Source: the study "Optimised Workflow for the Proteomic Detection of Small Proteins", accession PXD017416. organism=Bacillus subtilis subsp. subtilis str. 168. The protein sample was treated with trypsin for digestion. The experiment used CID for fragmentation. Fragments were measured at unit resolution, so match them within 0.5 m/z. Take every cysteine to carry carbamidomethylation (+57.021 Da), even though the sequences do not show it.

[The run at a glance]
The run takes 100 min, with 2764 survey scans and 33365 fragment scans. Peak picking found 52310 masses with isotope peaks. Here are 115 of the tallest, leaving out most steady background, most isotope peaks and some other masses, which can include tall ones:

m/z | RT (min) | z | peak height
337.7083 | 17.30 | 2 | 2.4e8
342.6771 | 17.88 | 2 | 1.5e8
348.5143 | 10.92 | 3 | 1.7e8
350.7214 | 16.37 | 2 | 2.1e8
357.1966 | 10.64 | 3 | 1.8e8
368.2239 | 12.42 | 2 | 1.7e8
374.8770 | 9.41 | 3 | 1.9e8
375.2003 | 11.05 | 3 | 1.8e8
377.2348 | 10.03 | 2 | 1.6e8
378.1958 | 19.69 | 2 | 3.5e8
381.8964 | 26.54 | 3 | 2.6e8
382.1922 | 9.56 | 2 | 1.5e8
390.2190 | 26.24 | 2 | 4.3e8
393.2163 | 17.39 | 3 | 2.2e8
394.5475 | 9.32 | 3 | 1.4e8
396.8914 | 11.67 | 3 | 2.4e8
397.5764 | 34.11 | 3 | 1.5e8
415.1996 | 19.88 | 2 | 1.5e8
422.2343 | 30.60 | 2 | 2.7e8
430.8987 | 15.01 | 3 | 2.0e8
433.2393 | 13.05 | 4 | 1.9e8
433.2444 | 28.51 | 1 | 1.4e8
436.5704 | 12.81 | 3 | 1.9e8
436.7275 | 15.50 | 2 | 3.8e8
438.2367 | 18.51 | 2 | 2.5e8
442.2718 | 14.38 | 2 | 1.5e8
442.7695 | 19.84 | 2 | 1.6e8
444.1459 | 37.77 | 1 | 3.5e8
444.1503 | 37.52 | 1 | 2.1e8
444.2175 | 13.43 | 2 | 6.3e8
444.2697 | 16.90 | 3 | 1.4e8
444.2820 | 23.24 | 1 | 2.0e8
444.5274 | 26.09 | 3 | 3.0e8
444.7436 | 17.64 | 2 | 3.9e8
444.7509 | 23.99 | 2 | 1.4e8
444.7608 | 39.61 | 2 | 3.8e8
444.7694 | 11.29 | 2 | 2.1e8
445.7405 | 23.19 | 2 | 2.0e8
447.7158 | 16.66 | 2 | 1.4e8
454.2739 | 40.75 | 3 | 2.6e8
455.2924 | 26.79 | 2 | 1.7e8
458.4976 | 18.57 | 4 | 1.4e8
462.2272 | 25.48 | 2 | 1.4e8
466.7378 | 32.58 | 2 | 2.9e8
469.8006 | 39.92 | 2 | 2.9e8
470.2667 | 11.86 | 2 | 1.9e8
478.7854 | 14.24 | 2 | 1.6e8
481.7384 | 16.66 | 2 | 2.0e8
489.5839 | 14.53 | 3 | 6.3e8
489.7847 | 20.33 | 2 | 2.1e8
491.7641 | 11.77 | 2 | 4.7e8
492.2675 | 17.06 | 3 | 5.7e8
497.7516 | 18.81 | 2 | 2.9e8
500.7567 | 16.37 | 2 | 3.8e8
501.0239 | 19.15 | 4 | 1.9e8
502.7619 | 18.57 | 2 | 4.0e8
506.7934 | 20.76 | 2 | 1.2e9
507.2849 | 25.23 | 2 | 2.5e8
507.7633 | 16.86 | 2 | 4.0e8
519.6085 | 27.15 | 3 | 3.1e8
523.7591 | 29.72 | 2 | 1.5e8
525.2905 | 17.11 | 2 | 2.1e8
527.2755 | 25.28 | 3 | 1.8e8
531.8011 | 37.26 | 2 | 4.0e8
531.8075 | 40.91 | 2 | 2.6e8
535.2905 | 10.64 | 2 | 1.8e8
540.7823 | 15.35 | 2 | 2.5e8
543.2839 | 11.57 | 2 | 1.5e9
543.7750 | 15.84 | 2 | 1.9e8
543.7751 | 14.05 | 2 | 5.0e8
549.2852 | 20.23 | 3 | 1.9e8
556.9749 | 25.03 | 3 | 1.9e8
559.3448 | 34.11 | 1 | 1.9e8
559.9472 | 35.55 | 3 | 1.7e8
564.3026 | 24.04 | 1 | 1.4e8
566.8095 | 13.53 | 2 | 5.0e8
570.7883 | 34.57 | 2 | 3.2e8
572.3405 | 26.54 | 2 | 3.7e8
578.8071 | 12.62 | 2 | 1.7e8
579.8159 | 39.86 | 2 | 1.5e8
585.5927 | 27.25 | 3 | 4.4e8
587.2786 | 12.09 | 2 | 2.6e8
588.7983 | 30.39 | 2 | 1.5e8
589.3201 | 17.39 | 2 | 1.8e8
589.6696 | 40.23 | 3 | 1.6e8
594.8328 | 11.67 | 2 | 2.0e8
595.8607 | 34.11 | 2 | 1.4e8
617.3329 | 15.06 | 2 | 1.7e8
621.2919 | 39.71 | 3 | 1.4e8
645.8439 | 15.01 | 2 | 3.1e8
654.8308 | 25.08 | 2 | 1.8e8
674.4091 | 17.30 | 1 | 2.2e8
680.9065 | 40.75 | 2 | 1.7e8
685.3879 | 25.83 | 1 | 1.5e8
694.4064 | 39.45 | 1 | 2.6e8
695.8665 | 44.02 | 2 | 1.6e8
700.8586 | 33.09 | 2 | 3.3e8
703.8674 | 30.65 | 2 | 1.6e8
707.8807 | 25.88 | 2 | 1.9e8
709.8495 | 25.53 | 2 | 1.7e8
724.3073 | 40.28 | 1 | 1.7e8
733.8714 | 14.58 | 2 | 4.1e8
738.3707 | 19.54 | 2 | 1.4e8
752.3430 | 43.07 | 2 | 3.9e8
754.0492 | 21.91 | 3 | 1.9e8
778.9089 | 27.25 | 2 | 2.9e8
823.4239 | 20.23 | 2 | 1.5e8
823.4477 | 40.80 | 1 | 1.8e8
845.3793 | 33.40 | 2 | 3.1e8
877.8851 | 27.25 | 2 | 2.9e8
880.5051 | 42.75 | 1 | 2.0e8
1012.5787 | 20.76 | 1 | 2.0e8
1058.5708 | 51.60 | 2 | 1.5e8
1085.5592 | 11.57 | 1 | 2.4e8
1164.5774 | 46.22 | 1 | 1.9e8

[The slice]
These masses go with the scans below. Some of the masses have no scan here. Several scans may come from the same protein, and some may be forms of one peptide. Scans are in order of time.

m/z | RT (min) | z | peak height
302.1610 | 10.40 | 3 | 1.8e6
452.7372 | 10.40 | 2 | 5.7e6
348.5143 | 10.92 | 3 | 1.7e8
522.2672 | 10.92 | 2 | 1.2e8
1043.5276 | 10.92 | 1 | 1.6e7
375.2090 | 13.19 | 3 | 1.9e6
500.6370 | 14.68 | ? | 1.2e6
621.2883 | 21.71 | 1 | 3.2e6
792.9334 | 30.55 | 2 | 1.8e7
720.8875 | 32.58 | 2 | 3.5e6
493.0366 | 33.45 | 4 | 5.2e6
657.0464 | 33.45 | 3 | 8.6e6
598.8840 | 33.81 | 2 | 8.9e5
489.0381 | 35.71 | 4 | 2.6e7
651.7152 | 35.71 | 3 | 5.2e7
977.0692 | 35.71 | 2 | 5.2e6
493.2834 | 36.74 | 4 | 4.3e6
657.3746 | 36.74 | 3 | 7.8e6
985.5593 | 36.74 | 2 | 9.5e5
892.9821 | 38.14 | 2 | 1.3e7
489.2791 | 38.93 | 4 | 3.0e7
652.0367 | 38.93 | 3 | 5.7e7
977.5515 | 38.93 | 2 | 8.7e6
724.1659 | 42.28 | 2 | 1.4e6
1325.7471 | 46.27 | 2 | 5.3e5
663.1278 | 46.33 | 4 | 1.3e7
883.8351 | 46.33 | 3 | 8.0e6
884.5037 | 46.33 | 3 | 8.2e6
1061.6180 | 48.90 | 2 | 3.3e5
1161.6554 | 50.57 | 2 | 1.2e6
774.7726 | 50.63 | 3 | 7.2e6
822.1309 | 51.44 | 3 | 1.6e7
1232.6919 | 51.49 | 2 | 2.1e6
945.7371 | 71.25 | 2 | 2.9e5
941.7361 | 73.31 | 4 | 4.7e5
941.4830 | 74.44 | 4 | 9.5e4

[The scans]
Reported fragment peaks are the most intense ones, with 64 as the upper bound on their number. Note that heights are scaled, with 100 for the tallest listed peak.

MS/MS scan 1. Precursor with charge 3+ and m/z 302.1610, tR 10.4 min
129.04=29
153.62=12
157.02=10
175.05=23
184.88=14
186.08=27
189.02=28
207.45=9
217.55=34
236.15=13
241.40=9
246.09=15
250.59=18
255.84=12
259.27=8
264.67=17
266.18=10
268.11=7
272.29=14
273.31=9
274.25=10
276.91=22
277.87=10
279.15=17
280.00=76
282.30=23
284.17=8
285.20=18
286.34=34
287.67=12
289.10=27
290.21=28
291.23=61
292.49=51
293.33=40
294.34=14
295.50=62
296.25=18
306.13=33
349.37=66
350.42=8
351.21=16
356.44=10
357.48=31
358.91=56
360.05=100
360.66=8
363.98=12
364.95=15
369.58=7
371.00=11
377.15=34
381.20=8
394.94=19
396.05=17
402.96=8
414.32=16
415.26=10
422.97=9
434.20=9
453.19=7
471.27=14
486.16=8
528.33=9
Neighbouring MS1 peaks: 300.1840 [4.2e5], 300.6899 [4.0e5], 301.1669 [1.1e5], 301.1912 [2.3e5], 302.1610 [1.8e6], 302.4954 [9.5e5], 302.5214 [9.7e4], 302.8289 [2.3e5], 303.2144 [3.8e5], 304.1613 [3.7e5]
Candidates, best first:
  GKLN(+0.98)GGAMR (fairly high)
From: Glyceraldehyde-3-phosphate dehydrogenase 1 (gapA, P09124)
Peak identities: 360.05 is y7^2+, 217.55 is y4^2+, 377.15 is y3, 306.13 is y2, 186.08 is b2, 175.05 is y1, 264.67 is b6^2+, 414.32 is b4, 246.09 is y5^2+, 471.27 is b5, 236.15 is b5^2+, 528.33 is b6, 434.20 is y4, 453.19 is b5-H2O

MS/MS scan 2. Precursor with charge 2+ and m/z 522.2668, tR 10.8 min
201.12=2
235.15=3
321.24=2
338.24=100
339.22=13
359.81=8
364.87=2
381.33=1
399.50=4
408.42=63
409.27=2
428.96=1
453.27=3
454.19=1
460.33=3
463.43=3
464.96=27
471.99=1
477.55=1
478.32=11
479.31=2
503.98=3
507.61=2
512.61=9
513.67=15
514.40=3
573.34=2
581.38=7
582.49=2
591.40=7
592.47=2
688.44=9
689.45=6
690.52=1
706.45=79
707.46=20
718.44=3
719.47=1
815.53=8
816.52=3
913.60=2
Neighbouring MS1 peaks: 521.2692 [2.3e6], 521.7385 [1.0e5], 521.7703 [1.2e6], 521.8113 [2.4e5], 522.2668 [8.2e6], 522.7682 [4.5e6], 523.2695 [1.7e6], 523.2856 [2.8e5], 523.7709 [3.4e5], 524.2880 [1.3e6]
Candidates, best first:
  DLPHKDYR (high)
From: Glyceraldehyde-3-phosphate dehydrogenase 1 (gapA, P09124)
Peak identities: 338.24 is y2, 706.45 is b6, 408.42 is y6^2+, 464.96 is y7^2+, 707.46 is b6 iso1, 513.67 is p-H2O^2+, 688.44 is b6-H2O, 359.81 is y5^2+, 815.53 is y6, 591.40 is b5, 581.38 is y4, 718.44 is y5, 463.43 is b4, 453.27 is y3, 816.52 is y6 iso1, 201.12 is a2, 321.24 is y2-NH3, 582.49 is y4 iso1, 592.47 is b5 iso1, 573.34 is b5-H2O, 719.47 is y5 iso1, 454.19 is y3 iso1

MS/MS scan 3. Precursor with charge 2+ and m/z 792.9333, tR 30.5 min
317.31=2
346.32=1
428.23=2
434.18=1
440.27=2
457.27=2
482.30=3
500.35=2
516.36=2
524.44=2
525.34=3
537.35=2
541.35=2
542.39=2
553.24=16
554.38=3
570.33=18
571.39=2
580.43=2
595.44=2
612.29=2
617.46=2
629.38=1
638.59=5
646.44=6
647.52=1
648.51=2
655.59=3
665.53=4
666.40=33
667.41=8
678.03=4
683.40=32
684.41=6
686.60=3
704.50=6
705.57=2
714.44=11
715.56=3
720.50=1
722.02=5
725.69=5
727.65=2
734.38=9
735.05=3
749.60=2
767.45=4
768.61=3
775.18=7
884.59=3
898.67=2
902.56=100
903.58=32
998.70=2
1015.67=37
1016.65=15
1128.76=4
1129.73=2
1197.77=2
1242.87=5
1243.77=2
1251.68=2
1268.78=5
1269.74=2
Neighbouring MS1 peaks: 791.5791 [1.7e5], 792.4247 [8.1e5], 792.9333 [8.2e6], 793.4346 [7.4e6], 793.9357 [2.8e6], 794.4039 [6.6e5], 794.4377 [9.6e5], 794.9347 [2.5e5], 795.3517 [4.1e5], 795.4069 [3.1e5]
Candidates, best first:
  AAAENIIPTSTGAAKAV (high)
From: Glyceraldehyde-3-phosphate dehydrogenase 1 (gapA, P09124)
Peak identities: 902.56 is y10, 1015.67 is y11, 666.40 is b7-NH3, 683.40 is b7, 903.58 is y10 iso1, 570.33 is b6, 553.24 is b6-NH3, 1016.65 is y11 iso1, 734.38 is b16^2+, 667.41 is b7-NH3 iso1, 684.41 is b7 iso1, 704.50 is y8, 1242.87 is y13, 1268.78 is b14, 722.02 is y15^2+, 1128.76 is y12, 665.53 is b7-H2O, 554.38 is b6-NH3 iso1, 884.59 is y10-H2O, 655.59 is a7, 440.27 is b5-NH3, 317.31 is y3, 1243.77 is y13 iso1, 571.39 is b6 iso1, 998.70 is y11-NH3, 705.57 is y8 iso1, 617.46 is y7, 516.36 is y6, 1129.73 is y12 iso1, 1269.74 is b14 iso1

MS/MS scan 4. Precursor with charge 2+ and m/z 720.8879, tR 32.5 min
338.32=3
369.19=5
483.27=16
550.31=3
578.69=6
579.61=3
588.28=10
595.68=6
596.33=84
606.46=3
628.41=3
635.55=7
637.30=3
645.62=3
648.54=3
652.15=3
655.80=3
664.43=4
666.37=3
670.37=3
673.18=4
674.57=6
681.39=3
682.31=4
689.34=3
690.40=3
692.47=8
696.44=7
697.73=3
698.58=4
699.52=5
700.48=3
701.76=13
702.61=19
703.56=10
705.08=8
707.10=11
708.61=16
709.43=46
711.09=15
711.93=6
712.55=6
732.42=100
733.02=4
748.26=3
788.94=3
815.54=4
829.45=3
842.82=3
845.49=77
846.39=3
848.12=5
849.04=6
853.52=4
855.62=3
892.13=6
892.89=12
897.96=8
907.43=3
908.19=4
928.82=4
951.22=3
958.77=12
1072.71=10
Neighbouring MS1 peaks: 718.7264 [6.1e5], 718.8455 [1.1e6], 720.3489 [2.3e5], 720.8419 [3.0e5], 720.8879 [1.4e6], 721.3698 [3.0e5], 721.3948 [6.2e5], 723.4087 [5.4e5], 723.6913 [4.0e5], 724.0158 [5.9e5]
Candidates, best first:
  (+26.02)-AAAENIIPTSTGAAK (fairly high)
From: Glyceraldehyde-3-phosphate dehydrogenase 1 (gapA, P09124)
Peak identities: 732.42 is y8, 596.33 is b6, 845.49 is y9, 709.43 is b7, 483.27 is b5, 958.77 is y10, 1072.71 is y11, 692.47 is b7-NH3, 369.19 is b4, 681.39 is a7, 907.43 is b9, 846.39 is y9 iso1

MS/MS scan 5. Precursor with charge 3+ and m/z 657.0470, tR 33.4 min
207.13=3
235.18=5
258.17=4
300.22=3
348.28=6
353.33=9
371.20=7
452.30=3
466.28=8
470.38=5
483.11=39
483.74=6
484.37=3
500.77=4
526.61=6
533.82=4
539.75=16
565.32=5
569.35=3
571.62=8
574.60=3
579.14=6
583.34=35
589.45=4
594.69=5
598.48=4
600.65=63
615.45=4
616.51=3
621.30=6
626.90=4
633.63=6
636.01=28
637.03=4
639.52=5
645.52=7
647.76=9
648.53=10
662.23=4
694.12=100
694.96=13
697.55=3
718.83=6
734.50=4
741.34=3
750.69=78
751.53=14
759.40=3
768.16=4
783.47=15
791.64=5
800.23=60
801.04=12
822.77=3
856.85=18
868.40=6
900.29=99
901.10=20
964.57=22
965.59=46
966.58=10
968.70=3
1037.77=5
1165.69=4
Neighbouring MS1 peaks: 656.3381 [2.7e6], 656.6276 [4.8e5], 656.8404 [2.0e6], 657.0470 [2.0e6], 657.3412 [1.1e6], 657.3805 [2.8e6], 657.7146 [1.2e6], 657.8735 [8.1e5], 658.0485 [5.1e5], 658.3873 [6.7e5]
Candidates, best first:
  AVSLVLPELKGKLNGGAM(+15.99)R (fairly high)
From: Glyceraldehyde-3-phosphate dehydrogenase 1 (gapA, P09124)
Peak identities: 694.12 is y13^2+, 900.29 is y17^2+, 750.69 is y14^2+, 600.65 is y17^3+, 800.23 is y15^2+, 583.34 is b6, 856.85 is y16^2+, 353.33 is b4-H2O, 571.62 is y16^3+, 645.52 is y12^2+, 371.20 is b4, 621.30 is y6, 470.38 is b5, 734.50 is y7, 258.17 is b3, 452.30 is b5-H2O

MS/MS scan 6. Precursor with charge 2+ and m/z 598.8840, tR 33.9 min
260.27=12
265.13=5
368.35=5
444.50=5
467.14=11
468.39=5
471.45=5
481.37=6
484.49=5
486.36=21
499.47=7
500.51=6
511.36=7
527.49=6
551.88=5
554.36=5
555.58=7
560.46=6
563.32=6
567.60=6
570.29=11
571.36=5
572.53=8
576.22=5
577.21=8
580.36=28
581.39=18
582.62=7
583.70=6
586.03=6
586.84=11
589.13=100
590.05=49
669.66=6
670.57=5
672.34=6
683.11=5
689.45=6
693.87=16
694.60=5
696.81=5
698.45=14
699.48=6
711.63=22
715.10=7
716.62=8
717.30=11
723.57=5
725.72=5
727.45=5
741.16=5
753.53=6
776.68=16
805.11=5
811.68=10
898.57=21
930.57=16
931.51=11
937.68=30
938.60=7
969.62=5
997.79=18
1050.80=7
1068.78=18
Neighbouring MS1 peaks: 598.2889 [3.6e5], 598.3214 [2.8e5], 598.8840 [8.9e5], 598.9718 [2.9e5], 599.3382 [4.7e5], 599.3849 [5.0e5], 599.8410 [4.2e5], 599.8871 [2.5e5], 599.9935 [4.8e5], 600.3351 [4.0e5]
Candidates, best first:
  KAVSLVLPELK (high)
From: Glyceraldehyde-3-phosphate dehydrogenase 1 (gapA, P09124)
Peak identities: 937.68 is b9, 580.36 is b6-H2O, 711.63 is b7, 486.36 is y4, 898.57 is y8, 1068.78 is y10, 997.79 is y9, 698.45 is y6, 260.27 is y2, 811.68 is y7, 499.47 is b5, 938.60 is b9 iso1, 699.48 is y6 iso1, 481.37 is b5-H2O, 468.39 is y4-H2O, 471.45 is a5, 368.35 is b4-H2O, 694.60 is b7-NH3

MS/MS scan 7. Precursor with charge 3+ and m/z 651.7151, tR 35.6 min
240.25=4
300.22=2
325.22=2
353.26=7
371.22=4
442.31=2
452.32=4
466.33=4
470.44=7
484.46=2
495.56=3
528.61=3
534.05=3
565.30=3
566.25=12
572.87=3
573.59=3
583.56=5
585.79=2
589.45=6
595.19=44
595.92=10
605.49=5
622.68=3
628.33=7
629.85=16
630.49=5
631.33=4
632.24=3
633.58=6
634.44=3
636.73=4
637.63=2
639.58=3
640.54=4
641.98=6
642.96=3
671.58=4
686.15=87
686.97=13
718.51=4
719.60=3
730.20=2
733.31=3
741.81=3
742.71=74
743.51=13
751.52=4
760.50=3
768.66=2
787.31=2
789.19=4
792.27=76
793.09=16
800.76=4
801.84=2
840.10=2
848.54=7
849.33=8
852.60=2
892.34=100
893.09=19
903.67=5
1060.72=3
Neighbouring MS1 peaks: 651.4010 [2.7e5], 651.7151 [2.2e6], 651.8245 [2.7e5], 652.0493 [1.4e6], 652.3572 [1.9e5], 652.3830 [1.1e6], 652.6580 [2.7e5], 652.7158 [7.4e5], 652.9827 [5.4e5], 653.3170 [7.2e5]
Compared with scan 5, the neutral mass is about 16.00 Da lighter. Recurring here: scan 5's b5 and b6. Moved by the same mass, divided by the ion's charge: scan 5's y6 to 605.49, y7 to 718.51, y13^2+ to 686.15, y14^2+ to 742.71, y15^2+ to 792.27.
Candidates, best first:
  AVSLVLPELKGKLNGGAMR (high)
From: Glyceraldehyde-3-phosphate dehydrogenase 1 (gapA, P09124)
Peak identities: 892.34 is y17^2+, 686.15 is y13^2+, 792.27 is y15^2+, 742.71 is y14^2+, 595.19 is y17^3+, 566.25 is y16^3+, 470.44 is b5, 583.56 is b6, 605.49 is y6, 903.67 is y9, 718.51 is y7, 789.19 is b16^2+, 240.25 is b3-H2O

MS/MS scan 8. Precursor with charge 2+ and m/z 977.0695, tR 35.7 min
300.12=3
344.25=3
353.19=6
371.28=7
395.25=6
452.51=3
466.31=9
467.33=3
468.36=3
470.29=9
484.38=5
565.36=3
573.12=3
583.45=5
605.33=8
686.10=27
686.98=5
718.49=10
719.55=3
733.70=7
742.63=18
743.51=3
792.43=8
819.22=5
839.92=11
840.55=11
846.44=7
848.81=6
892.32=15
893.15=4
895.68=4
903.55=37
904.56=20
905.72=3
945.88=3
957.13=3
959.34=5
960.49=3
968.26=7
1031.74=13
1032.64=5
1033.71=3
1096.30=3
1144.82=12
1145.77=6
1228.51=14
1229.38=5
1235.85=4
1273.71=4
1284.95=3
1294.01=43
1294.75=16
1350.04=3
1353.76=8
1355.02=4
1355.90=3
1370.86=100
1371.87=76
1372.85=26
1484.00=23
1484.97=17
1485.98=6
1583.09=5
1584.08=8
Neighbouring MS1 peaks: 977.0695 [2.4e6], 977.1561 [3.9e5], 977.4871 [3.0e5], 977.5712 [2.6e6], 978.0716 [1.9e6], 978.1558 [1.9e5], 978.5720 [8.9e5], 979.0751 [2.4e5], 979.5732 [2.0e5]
Same neutral mass as scan 7, at another charge and at about the same time. Shared peaks include scan 7's b5, b6, y6, y7, y9, y13^2+, y14^2+ and y17^2+.
Candidates, best first:
  AVSLVLPELKGKLNGGAMR (high)
From: Glyceraldehyde-3-phosphate dehydrogenase 1 (gapA, P09124)
Peak identities: 1370.86 is y13, 1371.87 is y13 iso1, 903.55 is y9, 686.10 is y13^2+, 1484.00 is y14, 742.63 is y14^2+, 1484.97 is y14 iso1, 892.32 is y17^2+, 1031.74 is y10, 1144.82 is y11, 718.49 is y7, 470.29 is b5, 792.43 is y15^2+ or b8-NH3, 605.33 is y6, 1353.76 is y13-NH3, 968.26 is p-H2O^2+, 371.28 is b4, 846.44 is y8, 848.81 is y16^2+, 353.19 is b4-H2O, 1145.77 is y11 iso1, 1583.09 is y15, 583.45 is b6, 1235.85 is b12, 1273.71 is y12, 565.36 is b6-H2O, 573.12 is y11^2+, 719.55 is y7 iso1

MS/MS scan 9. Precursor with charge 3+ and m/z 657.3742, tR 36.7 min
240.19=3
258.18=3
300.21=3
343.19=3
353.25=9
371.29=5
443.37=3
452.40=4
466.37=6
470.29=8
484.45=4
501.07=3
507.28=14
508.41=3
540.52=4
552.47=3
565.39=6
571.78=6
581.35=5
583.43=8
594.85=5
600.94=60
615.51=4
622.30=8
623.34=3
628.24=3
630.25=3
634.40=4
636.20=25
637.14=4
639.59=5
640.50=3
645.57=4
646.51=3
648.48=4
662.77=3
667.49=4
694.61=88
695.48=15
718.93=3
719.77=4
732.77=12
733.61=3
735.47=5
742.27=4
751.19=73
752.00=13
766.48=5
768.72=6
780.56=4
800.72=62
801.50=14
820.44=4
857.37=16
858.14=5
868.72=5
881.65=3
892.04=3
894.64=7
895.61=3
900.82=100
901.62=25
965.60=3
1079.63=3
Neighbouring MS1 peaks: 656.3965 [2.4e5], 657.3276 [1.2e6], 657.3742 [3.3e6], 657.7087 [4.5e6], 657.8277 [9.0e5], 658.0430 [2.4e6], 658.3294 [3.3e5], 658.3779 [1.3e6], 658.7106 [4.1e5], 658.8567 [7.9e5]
Compared with scan 5, this peptide measures about 0.98 Da heavier. The peaks in common include that scan's b3, b4, b5, b6, y13^2+, y15^2+ and y17^3+.
Candidates, best first:
  AVSLVLPELKGKLN(+0.98)GGAM(+15.99)R (high)
From: Glyceraldehyde-3-phosphate dehydrogenase 1 (gapA, P09124)
Peak identities: 900.82 is y17^2+, 694.61 is y13^2+, 751.19 is y14^2+, 800.72 is y15^2+, 600.94 is y17^3+, 857.37 is y16^2+, 507.28 is y5, 732.77 is b14^2+, 353.25 is b4-H2O, 583.43 is b6, 470.29 is b5, 622.30 is y6, 565.39 is b6-H2O, 581.35 is y11^2+, 735.47 is y7, 371.29 is b4, 240.19 is b3-H2O, 258.18 is b3, 623.34 is y6 iso1, 508.41 is y5 iso1

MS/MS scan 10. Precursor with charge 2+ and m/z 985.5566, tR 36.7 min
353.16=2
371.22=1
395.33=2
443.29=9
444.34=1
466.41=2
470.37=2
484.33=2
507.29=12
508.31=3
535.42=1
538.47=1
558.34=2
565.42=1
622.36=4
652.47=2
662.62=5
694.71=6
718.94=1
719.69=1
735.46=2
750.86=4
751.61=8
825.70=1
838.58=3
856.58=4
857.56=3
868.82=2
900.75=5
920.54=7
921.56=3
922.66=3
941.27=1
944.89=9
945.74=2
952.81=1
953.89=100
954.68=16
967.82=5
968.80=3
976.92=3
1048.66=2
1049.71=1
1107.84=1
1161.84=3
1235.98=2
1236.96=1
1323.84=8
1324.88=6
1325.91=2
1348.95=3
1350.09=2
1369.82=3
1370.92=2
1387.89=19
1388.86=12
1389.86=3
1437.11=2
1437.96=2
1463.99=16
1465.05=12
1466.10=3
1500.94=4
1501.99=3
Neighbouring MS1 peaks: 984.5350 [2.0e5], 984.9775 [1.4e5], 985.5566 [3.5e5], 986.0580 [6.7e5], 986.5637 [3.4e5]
Same neutral mass as scan 9, in a different charge state and at about the same time. Recurring here: that scan's b5, y5, y6, y7, y13^2+ and y17^2+.
Candidates, best first:
  AVSLVLPELKGKLN(+0.98)GGAM(+15.99)R (high)
From: Glyceraldehyde-3-phosphate dehydrogenase 1 (gapA, P09124)
Peak identities: 1387.89 is y13, 1463.99 is b14, 1388.86 is y13 iso1, 507.29 is y5, 1465.05 is b14 iso1, 920.54 is y9, 694.71 is y13^2+, 900.75 is y17^2+, 662.62 is b7-H2O, 1500.94 is y14, 622.36 is y6, 1501.99 is y14 iso1, 1161.84 is y11, 1348.95 is b13, 508.31 is y5 iso1, 921.56 is y9 iso1, 922.66 is b9, 1369.82 is y13-H2O, 1048.66 is y10, 470.37 is b5, 652.47 is a7, 1370.92 is y13-H2O iso1, 1350.09 is b13 iso1, 735.46 is y7, 1049.71 is y10 iso1

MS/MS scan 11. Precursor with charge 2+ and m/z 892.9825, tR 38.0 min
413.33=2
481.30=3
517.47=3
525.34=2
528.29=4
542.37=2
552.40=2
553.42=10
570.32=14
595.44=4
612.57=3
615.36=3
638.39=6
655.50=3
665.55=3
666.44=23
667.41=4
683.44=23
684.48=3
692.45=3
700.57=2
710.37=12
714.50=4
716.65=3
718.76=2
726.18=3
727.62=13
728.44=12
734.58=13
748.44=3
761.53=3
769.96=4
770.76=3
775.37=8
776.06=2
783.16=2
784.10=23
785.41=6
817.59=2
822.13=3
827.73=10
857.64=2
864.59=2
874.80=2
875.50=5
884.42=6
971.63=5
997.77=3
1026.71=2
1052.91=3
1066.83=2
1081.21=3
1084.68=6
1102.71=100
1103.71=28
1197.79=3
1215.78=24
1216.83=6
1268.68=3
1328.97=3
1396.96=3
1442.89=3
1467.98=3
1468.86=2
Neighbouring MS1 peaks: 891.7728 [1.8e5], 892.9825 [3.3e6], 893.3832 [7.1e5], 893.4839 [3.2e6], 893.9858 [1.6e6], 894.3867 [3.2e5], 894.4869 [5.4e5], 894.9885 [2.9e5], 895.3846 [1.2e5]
Compared with scan 3, the neutral mass is about 200.10 Da heavier. The peaks in common include scan 3's b6, b7, b14 and b16^2+. Moved by the same mass: that scan's y3 to 517.47 (y5 here), y6 to 716.65 (y8 here), y7 to 817.59 (y9 here), y10 to 1102.71 (y12 here), y11 to 1215.78 (y13 here).
Candidates, best first:
  AAAENIIPTSTGAAKAVSL (high)
From: Glyceraldehyde-3-phosphate dehydrogenase 1 (gapA, P09124)
Peak identities: 1102.71 is y12, 1103.71 is y12 iso1, 1215.78 is y13, 683.44 is b7, 784.10 is b17^2+, 666.44 is b7-NH3, 570.32 is b6, 734.58 is b16^2+, 553.42 is b6-NH3, 827.73 is b18^2+, 1216.83 is y13 iso1, 1084.68 is y12-H2O, 667.41 is b7-NH3 iso1, 517.47 is y5, 822.13 is y17^2+, 716.65 is y8, 684.48 is b7 iso1, 1268.68 is b14, 655.50 is a7, 1467.98 is b16, 1442.89 is y15, 1396.96 is b15, 1328.97 is y14, 857.64 is y18^2+, 542.37 is a6, 1468.86 is b16 iso1, 552.40 is b6-H2O, 864.59 is b9-NH3, 817.59 is y9

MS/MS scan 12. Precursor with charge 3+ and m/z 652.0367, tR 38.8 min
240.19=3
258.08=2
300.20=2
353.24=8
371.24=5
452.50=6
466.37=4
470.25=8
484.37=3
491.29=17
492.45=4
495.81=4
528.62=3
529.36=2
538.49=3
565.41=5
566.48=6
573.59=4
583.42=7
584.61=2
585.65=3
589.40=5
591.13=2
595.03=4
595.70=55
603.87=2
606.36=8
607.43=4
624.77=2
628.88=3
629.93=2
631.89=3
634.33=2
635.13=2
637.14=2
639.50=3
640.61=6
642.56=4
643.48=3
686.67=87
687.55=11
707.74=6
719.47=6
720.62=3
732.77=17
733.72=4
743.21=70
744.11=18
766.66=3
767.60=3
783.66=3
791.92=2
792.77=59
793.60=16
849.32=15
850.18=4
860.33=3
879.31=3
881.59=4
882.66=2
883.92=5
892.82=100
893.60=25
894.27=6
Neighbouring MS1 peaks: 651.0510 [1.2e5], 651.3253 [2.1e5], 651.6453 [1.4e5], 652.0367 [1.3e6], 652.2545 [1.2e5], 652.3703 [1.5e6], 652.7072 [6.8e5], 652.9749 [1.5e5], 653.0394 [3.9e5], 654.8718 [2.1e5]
Compared with scan 8, this peptide measures about 0.96 Da heavier. Recurring here: scan 8's b4, b5, b6 and y17^2+.
Candidates, best first:
  AVSLVLPELKGKLN(+0.98)GGAMR (high)
From: Glyceraldehyde-3-phosphate dehydrogenase 1 (gapA, P09124)
Peak identities: 892.82 is y17^2+, 686.67 is y13^2+, 743.21 is y14^2+, 792.77 is y15^2+, 595.70 is y17^3+, 491.29 is y5, 732.77 is b14^2+, 849.32 is y16^2+, 606.36 is y6, 470.25 is b5, 353.24 is b4-H2O, 583.42 is b6, 719.47 is y7, 565.41 is b6-H2O, 371.24 is b4, 492.45 is y5 iso1, 240.19 is b3-H2O, 720.62 is y7 iso1, 584.61 is b6 iso1

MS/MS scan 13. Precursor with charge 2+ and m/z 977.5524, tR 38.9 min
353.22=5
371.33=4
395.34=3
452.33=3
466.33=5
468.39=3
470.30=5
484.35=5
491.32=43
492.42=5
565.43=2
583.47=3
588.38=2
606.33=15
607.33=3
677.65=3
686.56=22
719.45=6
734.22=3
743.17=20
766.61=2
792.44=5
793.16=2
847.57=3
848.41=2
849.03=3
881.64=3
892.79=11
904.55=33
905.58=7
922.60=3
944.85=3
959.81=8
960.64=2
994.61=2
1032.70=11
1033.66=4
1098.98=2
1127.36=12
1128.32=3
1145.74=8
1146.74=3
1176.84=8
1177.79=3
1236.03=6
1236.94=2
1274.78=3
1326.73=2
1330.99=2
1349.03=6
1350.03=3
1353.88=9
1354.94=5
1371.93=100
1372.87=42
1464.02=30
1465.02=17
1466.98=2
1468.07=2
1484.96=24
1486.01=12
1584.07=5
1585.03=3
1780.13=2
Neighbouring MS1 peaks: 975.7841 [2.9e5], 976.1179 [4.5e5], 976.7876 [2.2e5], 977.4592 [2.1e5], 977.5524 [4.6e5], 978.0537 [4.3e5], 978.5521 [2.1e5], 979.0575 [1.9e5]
Same neutral mass as scan 12, at another charge and at about the same time. Shared peaks include scan 12's b6, y5, y6, y7, y13^2+, y14^2+, y16^2+ and y17^2+.
Candidates, best first:
  AVSLVLPELKGKLN(+0.98)GGAMR (high)
From: Glyceraldehyde-3-phosphate dehydrogenase 1 (gapA, P09124)
Peak identities: 1371.93 is y13, 491.32 is y5, 1372.87 is y13 iso1, 904.55 is y9, 1464.02 is b14, 1484.96 is y14, 686.56 is y13^2+, 743.17 is y14^2+, 1465.02 is b14 iso1, 606.33 is y6, 1486.01 is y14 iso1, 892.79 is y17^2+, 1032.70 is y10, 1353.88 is y13-H2O, 1145.74 is y11, 905.58 is y9 iso1, 719.45 is y7, 1349.03 is b13, 1236.03 is b12, 353.22 is b4-H2O, 1584.07 is y15, 470.30 is b5, 492.42 is y5 iso1, 1354.94 is y13-H2O iso1, 371.33 is b4, 583.47 is b6, 452.33 is b5-H2O, 849.03 is y16^2+, 847.57 is y8, 1350.03 is b13 iso1, 922.60 is b9, 1274.78 is y12, 1585.03 is y15 iso1, 1146.74 is y11 iso1, 607.33 is y6 iso1, 1330.99 is b13-H2O, 588.38 is y6-H2O, 1780.13 is b18, 1466.98 is y14-H2O, 565.43 is b6-H2O, 1236.94 is b12 iso1

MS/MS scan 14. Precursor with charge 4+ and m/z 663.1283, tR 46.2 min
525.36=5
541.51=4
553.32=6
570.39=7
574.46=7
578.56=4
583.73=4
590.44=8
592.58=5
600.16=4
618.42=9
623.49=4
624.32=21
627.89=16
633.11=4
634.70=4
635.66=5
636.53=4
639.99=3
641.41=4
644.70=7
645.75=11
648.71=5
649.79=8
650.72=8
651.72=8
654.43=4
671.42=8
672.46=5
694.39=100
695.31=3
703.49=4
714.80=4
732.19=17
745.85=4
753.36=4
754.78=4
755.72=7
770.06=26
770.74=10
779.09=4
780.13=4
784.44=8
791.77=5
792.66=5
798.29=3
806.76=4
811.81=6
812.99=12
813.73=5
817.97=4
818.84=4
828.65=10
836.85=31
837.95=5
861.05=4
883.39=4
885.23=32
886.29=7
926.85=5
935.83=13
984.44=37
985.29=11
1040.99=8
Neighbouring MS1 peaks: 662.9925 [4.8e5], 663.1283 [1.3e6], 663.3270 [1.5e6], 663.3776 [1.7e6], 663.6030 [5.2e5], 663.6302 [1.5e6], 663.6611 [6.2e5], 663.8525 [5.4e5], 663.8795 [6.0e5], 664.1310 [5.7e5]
Candidates, best first:
  AAAENIIPTSTGAAKAVSLVLPELKGK (high)
From: Glyceraldehyde-3-phosphate dehydrogenase 1 (gapA, P09124)
Peak identities: 694.39 is y21^3+, 984.44 is y20^2+, 885.23 is y18^2+, 836.85 is y25^3+, 770.06 is y23^3+, 624.32 is y19^3+, 732.19 is y22^3+, 935.83 is y19^2+, 812.99 is y24^3+, 1040.99 is y21^2+, 671.42 is y6, 570.39 is b6, 574.46 is y5

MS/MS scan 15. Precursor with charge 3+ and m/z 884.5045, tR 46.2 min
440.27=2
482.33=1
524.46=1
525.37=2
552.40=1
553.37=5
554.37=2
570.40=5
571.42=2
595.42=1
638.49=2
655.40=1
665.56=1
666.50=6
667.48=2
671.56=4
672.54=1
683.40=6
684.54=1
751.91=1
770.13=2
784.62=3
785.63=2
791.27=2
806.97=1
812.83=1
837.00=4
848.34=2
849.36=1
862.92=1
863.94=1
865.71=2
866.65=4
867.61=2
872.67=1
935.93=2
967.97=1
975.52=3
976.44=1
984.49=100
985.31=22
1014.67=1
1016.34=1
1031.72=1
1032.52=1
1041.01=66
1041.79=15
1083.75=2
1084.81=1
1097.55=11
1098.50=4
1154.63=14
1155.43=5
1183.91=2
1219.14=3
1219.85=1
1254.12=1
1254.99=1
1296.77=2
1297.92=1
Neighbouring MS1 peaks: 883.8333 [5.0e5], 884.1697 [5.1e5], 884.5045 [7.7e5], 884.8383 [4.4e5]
Candidates, best first:
  AAAEN(+0.98)IIPTSTGAAKAVSLVLPELKGK with an M+1 precursor (low)
  AAAENIIPTSTGAAKAVSLVLPELKGK with an M+2 precursor (low)
The extra dalton could be deamidation or an isotope peak.
From: Glyceraldehyde-3-phosphate dehydrogenase 1 (gapA, P09124)
Peak identities, taking the likeliest candidate: 984.49 is y20^2+, 1041.01 is y21^2+, 1154.63 is y23^2+, 1097.55 is y22^2+, 666.50 is b7-H2O, 553.37 is b6-H2O, 866.65 is y8-NH3, 837.00 is y25^3+, 671.56 is y6, 1219.14 is y24^2+, 1083.75 is y10, 867.61 is y8-NH3 iso1, 667.48 is b7-H2O iso1, 554.37 is b6-H2O iso1, 1084.81 is y10 iso1, 672.54 is y6 iso1

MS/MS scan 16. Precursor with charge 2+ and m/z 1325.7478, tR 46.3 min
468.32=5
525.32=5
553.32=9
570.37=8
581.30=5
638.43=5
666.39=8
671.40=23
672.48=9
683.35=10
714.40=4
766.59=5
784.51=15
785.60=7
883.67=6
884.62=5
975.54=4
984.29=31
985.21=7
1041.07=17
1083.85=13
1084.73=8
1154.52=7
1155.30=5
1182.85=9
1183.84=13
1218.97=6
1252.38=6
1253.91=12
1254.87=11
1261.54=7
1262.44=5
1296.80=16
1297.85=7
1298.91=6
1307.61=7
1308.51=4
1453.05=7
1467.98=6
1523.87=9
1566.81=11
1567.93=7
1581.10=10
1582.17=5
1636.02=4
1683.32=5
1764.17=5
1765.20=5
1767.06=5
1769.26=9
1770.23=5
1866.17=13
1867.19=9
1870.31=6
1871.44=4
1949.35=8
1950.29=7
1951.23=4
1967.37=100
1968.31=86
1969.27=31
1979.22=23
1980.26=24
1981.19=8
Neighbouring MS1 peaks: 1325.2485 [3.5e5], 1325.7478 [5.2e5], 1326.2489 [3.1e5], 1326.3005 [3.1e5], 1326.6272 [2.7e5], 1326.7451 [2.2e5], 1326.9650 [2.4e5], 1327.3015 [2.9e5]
Candidates, best first:
  AAAENIIPTSTGAAKAVSLVLPELKGK with an M+1 precursor (high)
From: Glyceraldehyde-3-phosphate dehydrogenase 1 (gapA, P09124)
Peak identities: 1967.37 is y20, 1968.31 is y20 iso1, 984.29 is y20^2+, 1980.26 is b21 iso1, 1979.22 is b21, 671.40 is y6, 1041.07 is y21^2+, 784.51 is y7, 1083.85 is y10, 1866.17 is b20, 1253.91 is y12, 1566.81 is b17, 1254.87 is y12 iso1, 1581.10 is y16, 683.35 is b7, 1867.19 is b20 iso1, 1769.26 is y18, 553.32 is b6-NH3, 672.48 is y6 iso1, 1182.85 is y11, 1523.87 is y15, 570.37 is b6, 1084.73 is y10 iso1, 1949.35 is y20-H2O, 666.39 is b7-NH3, 785.60 is y7 iso1, 1453.05 is y14, 1154.52 is y23^2+, 1567.93 is b17 iso1, 883.67 is y8, 1870.31 is y19, 1218.97 is y24^2+, 1467.98 is b16, 1582.17 is y16 iso1, 1770.23 is y18 iso1, 766.59 is y7-H2O, 1767.06 is b19, 1636.02 is b18-H2O, 1871.44 is y19 iso1

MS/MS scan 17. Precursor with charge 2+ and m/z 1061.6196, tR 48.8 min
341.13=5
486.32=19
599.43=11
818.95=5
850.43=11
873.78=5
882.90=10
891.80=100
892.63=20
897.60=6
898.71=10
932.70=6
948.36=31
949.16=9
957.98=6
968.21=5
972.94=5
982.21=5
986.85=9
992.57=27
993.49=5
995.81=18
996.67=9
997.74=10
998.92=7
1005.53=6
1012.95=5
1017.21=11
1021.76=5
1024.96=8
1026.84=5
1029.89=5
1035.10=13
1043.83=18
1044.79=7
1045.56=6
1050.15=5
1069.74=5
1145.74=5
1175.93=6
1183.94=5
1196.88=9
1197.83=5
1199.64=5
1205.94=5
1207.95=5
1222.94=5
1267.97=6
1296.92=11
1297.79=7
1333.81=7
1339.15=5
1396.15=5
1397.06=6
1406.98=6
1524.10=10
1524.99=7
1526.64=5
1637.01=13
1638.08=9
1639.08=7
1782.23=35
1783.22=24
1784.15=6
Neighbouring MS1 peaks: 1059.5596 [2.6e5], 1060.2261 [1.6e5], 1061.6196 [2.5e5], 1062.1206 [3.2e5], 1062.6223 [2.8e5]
Against scan 6, the neutral mass is about 925.47 Da heavier. Shared peaks include scan 6's y4, y8 and y9. Shifted by that mass: scan 6's b7 to 1637.01 (b17 here).
Candidates, best first:
  NIIPTSTGAAKAVSLVLPELK (high)
From: Glyceraldehyde-3-phosphate dehydrogenase 1 (gapA, P09124)
Peak identities: 891.80 is y18^2+, 1782.23 is y18, 948.36 is y19^2+, 1783.22 is y18 iso1, 486.32 is y4, 995.81 is y20-H2O^2+, 1637.01 is b17, 599.43 is y5, 1524.10 is b16, 997.74 is y9, 882.90 is y18-H2O^2+, 898.71 is y8, 1196.88 is y11, 1638.08 is b17 iso1, 1524.99 is b16 iso1, 998.92 is y9 iso1, 1406.98 is b15-H2O, 1267.97 is y12, 1197.83 is y11 iso1, 1396.15 is y14, 341.13 is b3, 1207.95 is b13-NH3

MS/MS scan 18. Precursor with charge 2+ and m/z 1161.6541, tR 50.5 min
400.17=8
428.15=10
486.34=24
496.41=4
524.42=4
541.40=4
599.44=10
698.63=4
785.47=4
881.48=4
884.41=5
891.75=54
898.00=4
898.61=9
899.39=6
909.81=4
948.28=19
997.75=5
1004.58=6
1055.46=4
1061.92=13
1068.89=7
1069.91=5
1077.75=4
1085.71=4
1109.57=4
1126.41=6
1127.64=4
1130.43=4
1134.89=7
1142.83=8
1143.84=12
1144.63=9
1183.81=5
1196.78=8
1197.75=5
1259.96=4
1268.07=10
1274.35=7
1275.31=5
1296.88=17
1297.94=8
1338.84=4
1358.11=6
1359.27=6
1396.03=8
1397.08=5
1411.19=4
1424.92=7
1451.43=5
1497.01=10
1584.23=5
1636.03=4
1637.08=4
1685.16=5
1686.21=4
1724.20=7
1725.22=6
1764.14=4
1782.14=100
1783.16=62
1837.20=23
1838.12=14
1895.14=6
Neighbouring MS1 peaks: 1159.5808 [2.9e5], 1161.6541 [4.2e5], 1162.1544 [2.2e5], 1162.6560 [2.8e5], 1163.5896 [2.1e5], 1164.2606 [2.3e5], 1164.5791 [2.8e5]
Relative to scan 17, this peptide measures about 200.07 Da heavier. Shared peaks include scan 17's y8, y9, y11, y12, y14, y18, y18^2+ and y19^2+. Moved by the same mass: that scan's b3 to 541.40 (b5 here), b16 to 1724.20 (b18 here), b17 to 1837.20 (b19 here).
Candidates, best first:
  AENIIPTSTGAAKAVSLVLPELK (high)
From: Glyceraldehyde-3-phosphate dehydrogenase 1 (gapA, P09124)
Peak identities: 1782.14 is y18, 1783.16 is y18 iso1, 891.75 is y18^2+, 486.34 is y4, 1837.20 is b19, 948.28 is y19^2+, 1838.12 is b19 iso1, 1061.92 is y21^2+, 599.44 is y5, 1268.07 is y12, 428.15 is b4, 1497.01 is y15, 898.61 is y8, 1396.03 is y14, 400.17 is a4, 1196.78 is y11, 1068.89 is y10, 1424.92 is b15, 1724.20 is b18, 1725.22 is b18 iso1, 1895.14 is y19, 1397.08 is y14 iso1, 997.75 is y9, 1069.91 is y10 iso1, 1584.23 is y16, 1197.75 is y11 iso1, 1685.16 is y17, 698.63 is y6, 1055.46 is b11, 1686.21 is y17 iso1, 1109.57 is b12-NH3, 1338.84 is y13, 524.42 is b5-NH3, 1764.14 is y18-H2O, 541.40 is b5

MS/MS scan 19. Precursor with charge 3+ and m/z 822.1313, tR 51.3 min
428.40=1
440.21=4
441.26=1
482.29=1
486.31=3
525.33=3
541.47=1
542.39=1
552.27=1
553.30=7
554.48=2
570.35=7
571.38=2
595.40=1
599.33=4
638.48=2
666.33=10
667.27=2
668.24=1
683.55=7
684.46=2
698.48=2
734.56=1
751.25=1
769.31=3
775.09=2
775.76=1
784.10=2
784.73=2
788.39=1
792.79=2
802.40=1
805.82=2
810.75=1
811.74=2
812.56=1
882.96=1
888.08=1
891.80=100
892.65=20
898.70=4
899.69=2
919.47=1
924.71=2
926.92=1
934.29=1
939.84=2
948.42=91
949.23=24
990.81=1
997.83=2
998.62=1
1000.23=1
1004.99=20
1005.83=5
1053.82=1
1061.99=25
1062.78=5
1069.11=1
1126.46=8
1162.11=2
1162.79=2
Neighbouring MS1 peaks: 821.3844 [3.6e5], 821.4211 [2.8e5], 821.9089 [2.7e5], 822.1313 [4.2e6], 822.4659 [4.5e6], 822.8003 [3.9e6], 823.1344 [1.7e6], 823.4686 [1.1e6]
Relative to scan 18, the neutral mass is about 142.08 Da heavier. The peaks in common include that scan's y4, y8, y18^2+, y19^2+ and y21^2+. Moved by the same mass: scan 18's b4 to 570.35 (b6 here), b5 to 683.55 (b7 here).
Candidates, best first:
  AAAENIIPTSTGAAKAVSLVLPELK (high)
From: Glyceraldehyde-3-phosphate dehydrogenase 1 (gapA, P09124)
Peak identities: 891.80 is y18^2+, 948.42 is y19^2+, 1061.99 is y21^2+, 1004.99 is y20^2+, 666.33 is b7-NH3, 1126.46 is y22^2+ or b12, 683.55 is b7, 553.30 is b6-NH3, 570.35 is b6, 898.70 is y8, 440.21 is b5-NH3, 486.31 is y4, 554.48 is b6-NH3 iso1, 899.69 is y8 iso1, 571.38 is b6 iso1, 667.27 is b7-NH3 iso1, 684.46 is b7 iso1, 441.26 is b5-NH3 iso1

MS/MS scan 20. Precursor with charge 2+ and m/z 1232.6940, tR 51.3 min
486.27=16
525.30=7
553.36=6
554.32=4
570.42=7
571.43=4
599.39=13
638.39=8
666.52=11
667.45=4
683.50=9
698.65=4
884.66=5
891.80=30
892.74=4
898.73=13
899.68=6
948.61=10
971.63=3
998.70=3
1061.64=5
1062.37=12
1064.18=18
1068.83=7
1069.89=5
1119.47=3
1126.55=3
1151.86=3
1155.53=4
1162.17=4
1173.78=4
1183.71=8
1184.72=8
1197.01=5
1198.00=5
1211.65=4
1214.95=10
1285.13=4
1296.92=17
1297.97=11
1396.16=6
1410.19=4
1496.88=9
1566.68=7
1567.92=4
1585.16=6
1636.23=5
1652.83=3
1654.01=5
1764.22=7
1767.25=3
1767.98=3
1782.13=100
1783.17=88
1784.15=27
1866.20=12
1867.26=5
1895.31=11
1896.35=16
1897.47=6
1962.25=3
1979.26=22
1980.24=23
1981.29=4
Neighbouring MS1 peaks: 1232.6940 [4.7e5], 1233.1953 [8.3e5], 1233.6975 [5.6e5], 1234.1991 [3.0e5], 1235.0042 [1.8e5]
Same neutral mass as scan 19, at another charge and at about the same time. Shared peaks include that scan's b6, b7, y4, y8 and y18^2+.
Candidates, best first:
  AAAENIIPTSTGAAKAVSLVLPELK (high)
From: Glyceraldehyde-3-phosphate dehydrogenase 1 (gapA, P09124)
Peak identities: 1782.13 is y18, 1783.17 is y18 iso1, 891.80 is y18^2+, 1980.24 is b21 iso1, 1979.26 is b21, 1896.35 is y19 iso1, 486.27 is y4, 898.73 is y8, 599.39 is y5, 1866.20 is b20, 1895.31 is y19, 666.52 is b7-NH3, 1496.88 is y15, 683.50 is b7, 570.42 is b6, 1764.22 is y18-H2O, 1068.83 is y10, 553.36 is b6-NH3, 899.68 is y8 iso1, 1396.16 is y14, 1069.89 is y10 iso1, 1867.26 is b20 iso1, 1654.01 is b18, 1197.01 is y11, 667.45 is b7-NH3 iso1, 698.65 is y6, 1767.25 is b19, 1962.25 is b21-NH3

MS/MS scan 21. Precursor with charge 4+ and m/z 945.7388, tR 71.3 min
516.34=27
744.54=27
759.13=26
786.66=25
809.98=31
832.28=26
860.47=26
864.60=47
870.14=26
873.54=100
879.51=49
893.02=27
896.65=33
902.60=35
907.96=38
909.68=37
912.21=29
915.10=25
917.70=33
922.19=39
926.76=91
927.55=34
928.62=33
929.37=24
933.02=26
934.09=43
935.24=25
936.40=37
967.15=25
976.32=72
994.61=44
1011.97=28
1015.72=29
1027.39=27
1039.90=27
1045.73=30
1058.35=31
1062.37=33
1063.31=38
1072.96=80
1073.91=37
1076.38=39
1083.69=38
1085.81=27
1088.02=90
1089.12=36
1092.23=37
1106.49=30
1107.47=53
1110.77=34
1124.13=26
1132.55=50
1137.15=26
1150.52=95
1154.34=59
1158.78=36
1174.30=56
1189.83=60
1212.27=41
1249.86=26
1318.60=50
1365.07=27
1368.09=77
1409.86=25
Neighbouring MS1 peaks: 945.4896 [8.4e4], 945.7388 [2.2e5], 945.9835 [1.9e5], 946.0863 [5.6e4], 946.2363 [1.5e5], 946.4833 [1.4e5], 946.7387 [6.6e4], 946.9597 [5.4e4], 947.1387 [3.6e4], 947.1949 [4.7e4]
Candidates, best first:
  LN(+0.98)GGAM(+15.99)RVPTPN(+0.98)VSLVDLVAELNQEVTAEEVNAALK (very low)
  LN(+0.98)GGAM(+15.99)RVPTPNVSLVDLVAELNQEVTAEEVNAALK with an M+1 precursor (very low)
  LN(+0.98)GGAM(+15.99)RVPTPNVSLVDLVAELNQ(+0.98)EVTAEEVNAALK (very low)
  LN(+0.98)GGAM(+15.99)RVPTPNVSLVDLVAELN(+0.98)QEVTAEEVNAALK (very low)
From: Glyceraldehyde-3-phosphate dehydrogenase 1 (gapA, P09124), if the peptide is right
Peak identities, taking the likeliest candidate: 873.54 is y8, 1368.09 is b26^2+, 1318.60 is b25^2+, 1045.73 is y10, 1011.97 is b20^2+ or y19-H2O^2+, 516.34 is y5, 1027.39 is y10-H2O, 744.54 is y7, 1124.13 is b22-H2O^2+, 1409.86 is b27-H2O^2+, 915.10 is y17^2+

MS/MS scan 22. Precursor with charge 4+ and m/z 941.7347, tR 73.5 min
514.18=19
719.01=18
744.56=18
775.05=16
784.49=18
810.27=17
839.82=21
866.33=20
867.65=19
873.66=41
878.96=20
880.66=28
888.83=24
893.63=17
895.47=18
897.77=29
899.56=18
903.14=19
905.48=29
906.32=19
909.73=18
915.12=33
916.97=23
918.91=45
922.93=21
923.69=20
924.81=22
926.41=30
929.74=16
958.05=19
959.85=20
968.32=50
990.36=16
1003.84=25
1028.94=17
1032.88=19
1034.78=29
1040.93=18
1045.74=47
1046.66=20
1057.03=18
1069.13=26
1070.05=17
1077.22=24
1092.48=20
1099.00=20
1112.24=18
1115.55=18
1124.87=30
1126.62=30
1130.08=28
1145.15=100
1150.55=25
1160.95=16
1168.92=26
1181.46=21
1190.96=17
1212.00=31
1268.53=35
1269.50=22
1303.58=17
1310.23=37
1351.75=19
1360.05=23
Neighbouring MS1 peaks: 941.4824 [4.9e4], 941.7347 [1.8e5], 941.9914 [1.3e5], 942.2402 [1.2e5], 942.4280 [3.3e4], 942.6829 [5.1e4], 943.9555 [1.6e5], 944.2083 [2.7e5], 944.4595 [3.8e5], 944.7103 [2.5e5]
Candidates, best first:
  LN(+0.98)GGAMRVPTPNVSLVDLVAELNQEVTAEEVNAALK with an M+1 precursor (low)
  LN(+0.98)GGAMRVPTPN(+0.98)VSLVDLVAELNQEVTAEEVNAALK (very low)
From: Glyceraldehyde-3-phosphate dehydrogenase 1 (gapA, P09124), if the peptide is right
Peak identities, taking the likeliest candidate: 968.32 is b19^2+, 1045.74 is y10, 918.91 is b18^2+, 873.66 is y8, 1310.23 is b25^2+, 915.12 is y17^2+, 1124.87 is b22^2+, 897.77 is b9, 880.66 is b9-NH3, 1003.84 is b20^2+, 1360.05 is b26^2+, 1046.66 is y10 iso1, 744.56 is y7

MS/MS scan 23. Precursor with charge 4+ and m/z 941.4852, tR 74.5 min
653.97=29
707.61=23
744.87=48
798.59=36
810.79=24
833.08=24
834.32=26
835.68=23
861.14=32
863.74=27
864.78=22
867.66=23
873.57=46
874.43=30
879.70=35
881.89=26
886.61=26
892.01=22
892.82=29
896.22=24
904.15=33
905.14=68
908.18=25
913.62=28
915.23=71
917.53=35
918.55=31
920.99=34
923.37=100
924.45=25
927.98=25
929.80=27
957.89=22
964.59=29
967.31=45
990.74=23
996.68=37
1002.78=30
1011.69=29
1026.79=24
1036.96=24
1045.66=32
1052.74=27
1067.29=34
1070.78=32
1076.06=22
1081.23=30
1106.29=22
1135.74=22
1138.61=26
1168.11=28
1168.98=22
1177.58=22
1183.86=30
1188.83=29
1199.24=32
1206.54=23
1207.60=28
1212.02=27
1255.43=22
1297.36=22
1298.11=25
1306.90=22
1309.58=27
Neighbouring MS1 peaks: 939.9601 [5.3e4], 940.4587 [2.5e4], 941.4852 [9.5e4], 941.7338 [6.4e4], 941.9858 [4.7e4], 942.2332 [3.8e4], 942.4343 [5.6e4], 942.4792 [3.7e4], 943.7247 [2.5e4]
Candidates, best first:
  LNGGAMRVPTPNVSLVDLVAELNQEVTAEEVNAALK with an M+1 precursor (very low)
  LN(+0.98)GGAMRVPTPNVSLVDLVAELNQEVTAEEVNAALK (very low)
  LNGGAMRVPTPNVSLVDLVAELNQ(+0.98)EVTAEEVNAALK (very low)
  LNGGAMRVPTPNVSLVDLVAELN(+0.98)QEVTAEEVNAALK (very low)
From: Glyceraldehyde-3-phosphate dehydrogenase 1 (gapA, P09124), if the peptide is right
Peak identities, taking the likeliest candidate: 915.23 is y17^2+, 873.57 is y8, 1045.66 is y10, 874.43 is y8 iso1, 964.59 is y18^2+

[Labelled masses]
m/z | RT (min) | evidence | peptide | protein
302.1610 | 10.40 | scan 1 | GKLN(+0.98)GGAMR | gapA
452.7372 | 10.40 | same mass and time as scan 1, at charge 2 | GKLN(+0.98)GGAMR | gapA
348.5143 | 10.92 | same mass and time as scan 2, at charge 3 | DLPHKDYR | gapA
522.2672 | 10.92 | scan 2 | DLPHKDYR | gapA
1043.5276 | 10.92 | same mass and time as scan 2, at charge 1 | DLPHKDYR | gapA
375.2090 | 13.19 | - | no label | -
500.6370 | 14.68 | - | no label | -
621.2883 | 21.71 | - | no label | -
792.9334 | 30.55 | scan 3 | AAAENIIPTSTGAAKAV | gapA
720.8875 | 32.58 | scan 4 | (+26.02)-AAAENIIPTSTGAAK | gapA
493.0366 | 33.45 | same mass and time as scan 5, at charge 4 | AVSLVLPELKGKLNGGAM(+15.99)R | gapA
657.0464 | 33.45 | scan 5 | AVSLVLPELKGKLNGGAM(+15.99)R | gapA
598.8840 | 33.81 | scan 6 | KAVSLVLPELK | gapA
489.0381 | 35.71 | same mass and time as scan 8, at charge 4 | AVSLVLPELKGKLNGGAMR | gapA
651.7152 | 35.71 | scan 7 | AVSLVLPELKGKLNGGAMR | gapA
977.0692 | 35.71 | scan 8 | AVSLVLPELKGKLNGGAMR | gapA
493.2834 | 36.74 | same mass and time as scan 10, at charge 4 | AVSLVLPELKGKLN(+0.98)GGAM(+15.99)R | gapA
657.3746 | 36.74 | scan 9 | AVSLVLPELKGKLN(+0.98)GGAM(+15.99)R | gapA
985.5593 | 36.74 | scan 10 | AVSLVLPELKGKLN(+0.98)GGAM(+15.99)R | gapA
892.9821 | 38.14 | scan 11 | AAAENIIPTSTGAAKAVSL | gapA
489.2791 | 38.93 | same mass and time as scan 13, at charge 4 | AVSLVLPELKGKLN(+0.98)GGAMR | gapA
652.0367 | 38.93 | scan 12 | AVSLVLPELKGKLN(+0.98)GGAMR | gapA
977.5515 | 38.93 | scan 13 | AVSLVLPELKGKLN(+0.98)GGAMR | gapA
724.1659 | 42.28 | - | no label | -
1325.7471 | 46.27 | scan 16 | AAAENIIPTSTGAAKAVSLVLPELKGK with an M+1 precursor | gapA
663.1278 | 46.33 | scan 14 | AAAENIIPTSTGAAKAVSLVLPELKGK | gapA
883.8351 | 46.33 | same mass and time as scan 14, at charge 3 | AAAENIIPTSTGAAKAVSLVLPELKGK | gapA
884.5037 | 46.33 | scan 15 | AAAEN(+0.98)IIPTSTGAAKAVSLVLPELKGK with an M+1 precursor (uncertain) | gapA
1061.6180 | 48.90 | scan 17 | NIIPTSTGAAKAVSLVLPELK | gapA
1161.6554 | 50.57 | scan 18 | AENIIPTSTGAAKAVSLVLPELK | gapA
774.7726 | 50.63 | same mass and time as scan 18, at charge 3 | AENIIPTSTGAAKAVSLVLPELK | gapA
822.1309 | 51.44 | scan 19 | AAAENIIPTSTGAAKAVSLVLPELK | gapA
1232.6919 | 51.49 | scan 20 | AAAENIIPTSTGAAKAVSLVLPELK | gapA
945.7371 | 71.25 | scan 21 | LN(+0.98)GGAM(+15.99)RVPTPN(+0.98)VSLVDLVAELNQEVTAEEVNAALK (only a guess) | gapA, if the peptide is right
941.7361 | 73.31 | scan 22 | LN(+0.98)GGAMRVPTPNVSLVDLVAELNQEVTAEEVNAALK with an M+1 precursor (only a guess) | gapA, if the peptide is right
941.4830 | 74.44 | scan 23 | LNGGAMRVPTPNVSLVDLVAELNQEVTAEEVNAALK with an M+1 precursor (only a guess) | gapA, if the peptide is right

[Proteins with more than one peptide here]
- Scans 1, 2, 3, 4, 5, 6, 7, 8, 9, 10, 11, 12, 13, 14, 15, 16, 17, 18, 19 and 20: 11 peptides of Glyceraldehyde-3-phosphate dehydrogenase 1 (gapA, P09124). These scans cover residues 189-196 and 200-233 of its 335 residues. Scans 21, 22 and 23 may belong here too.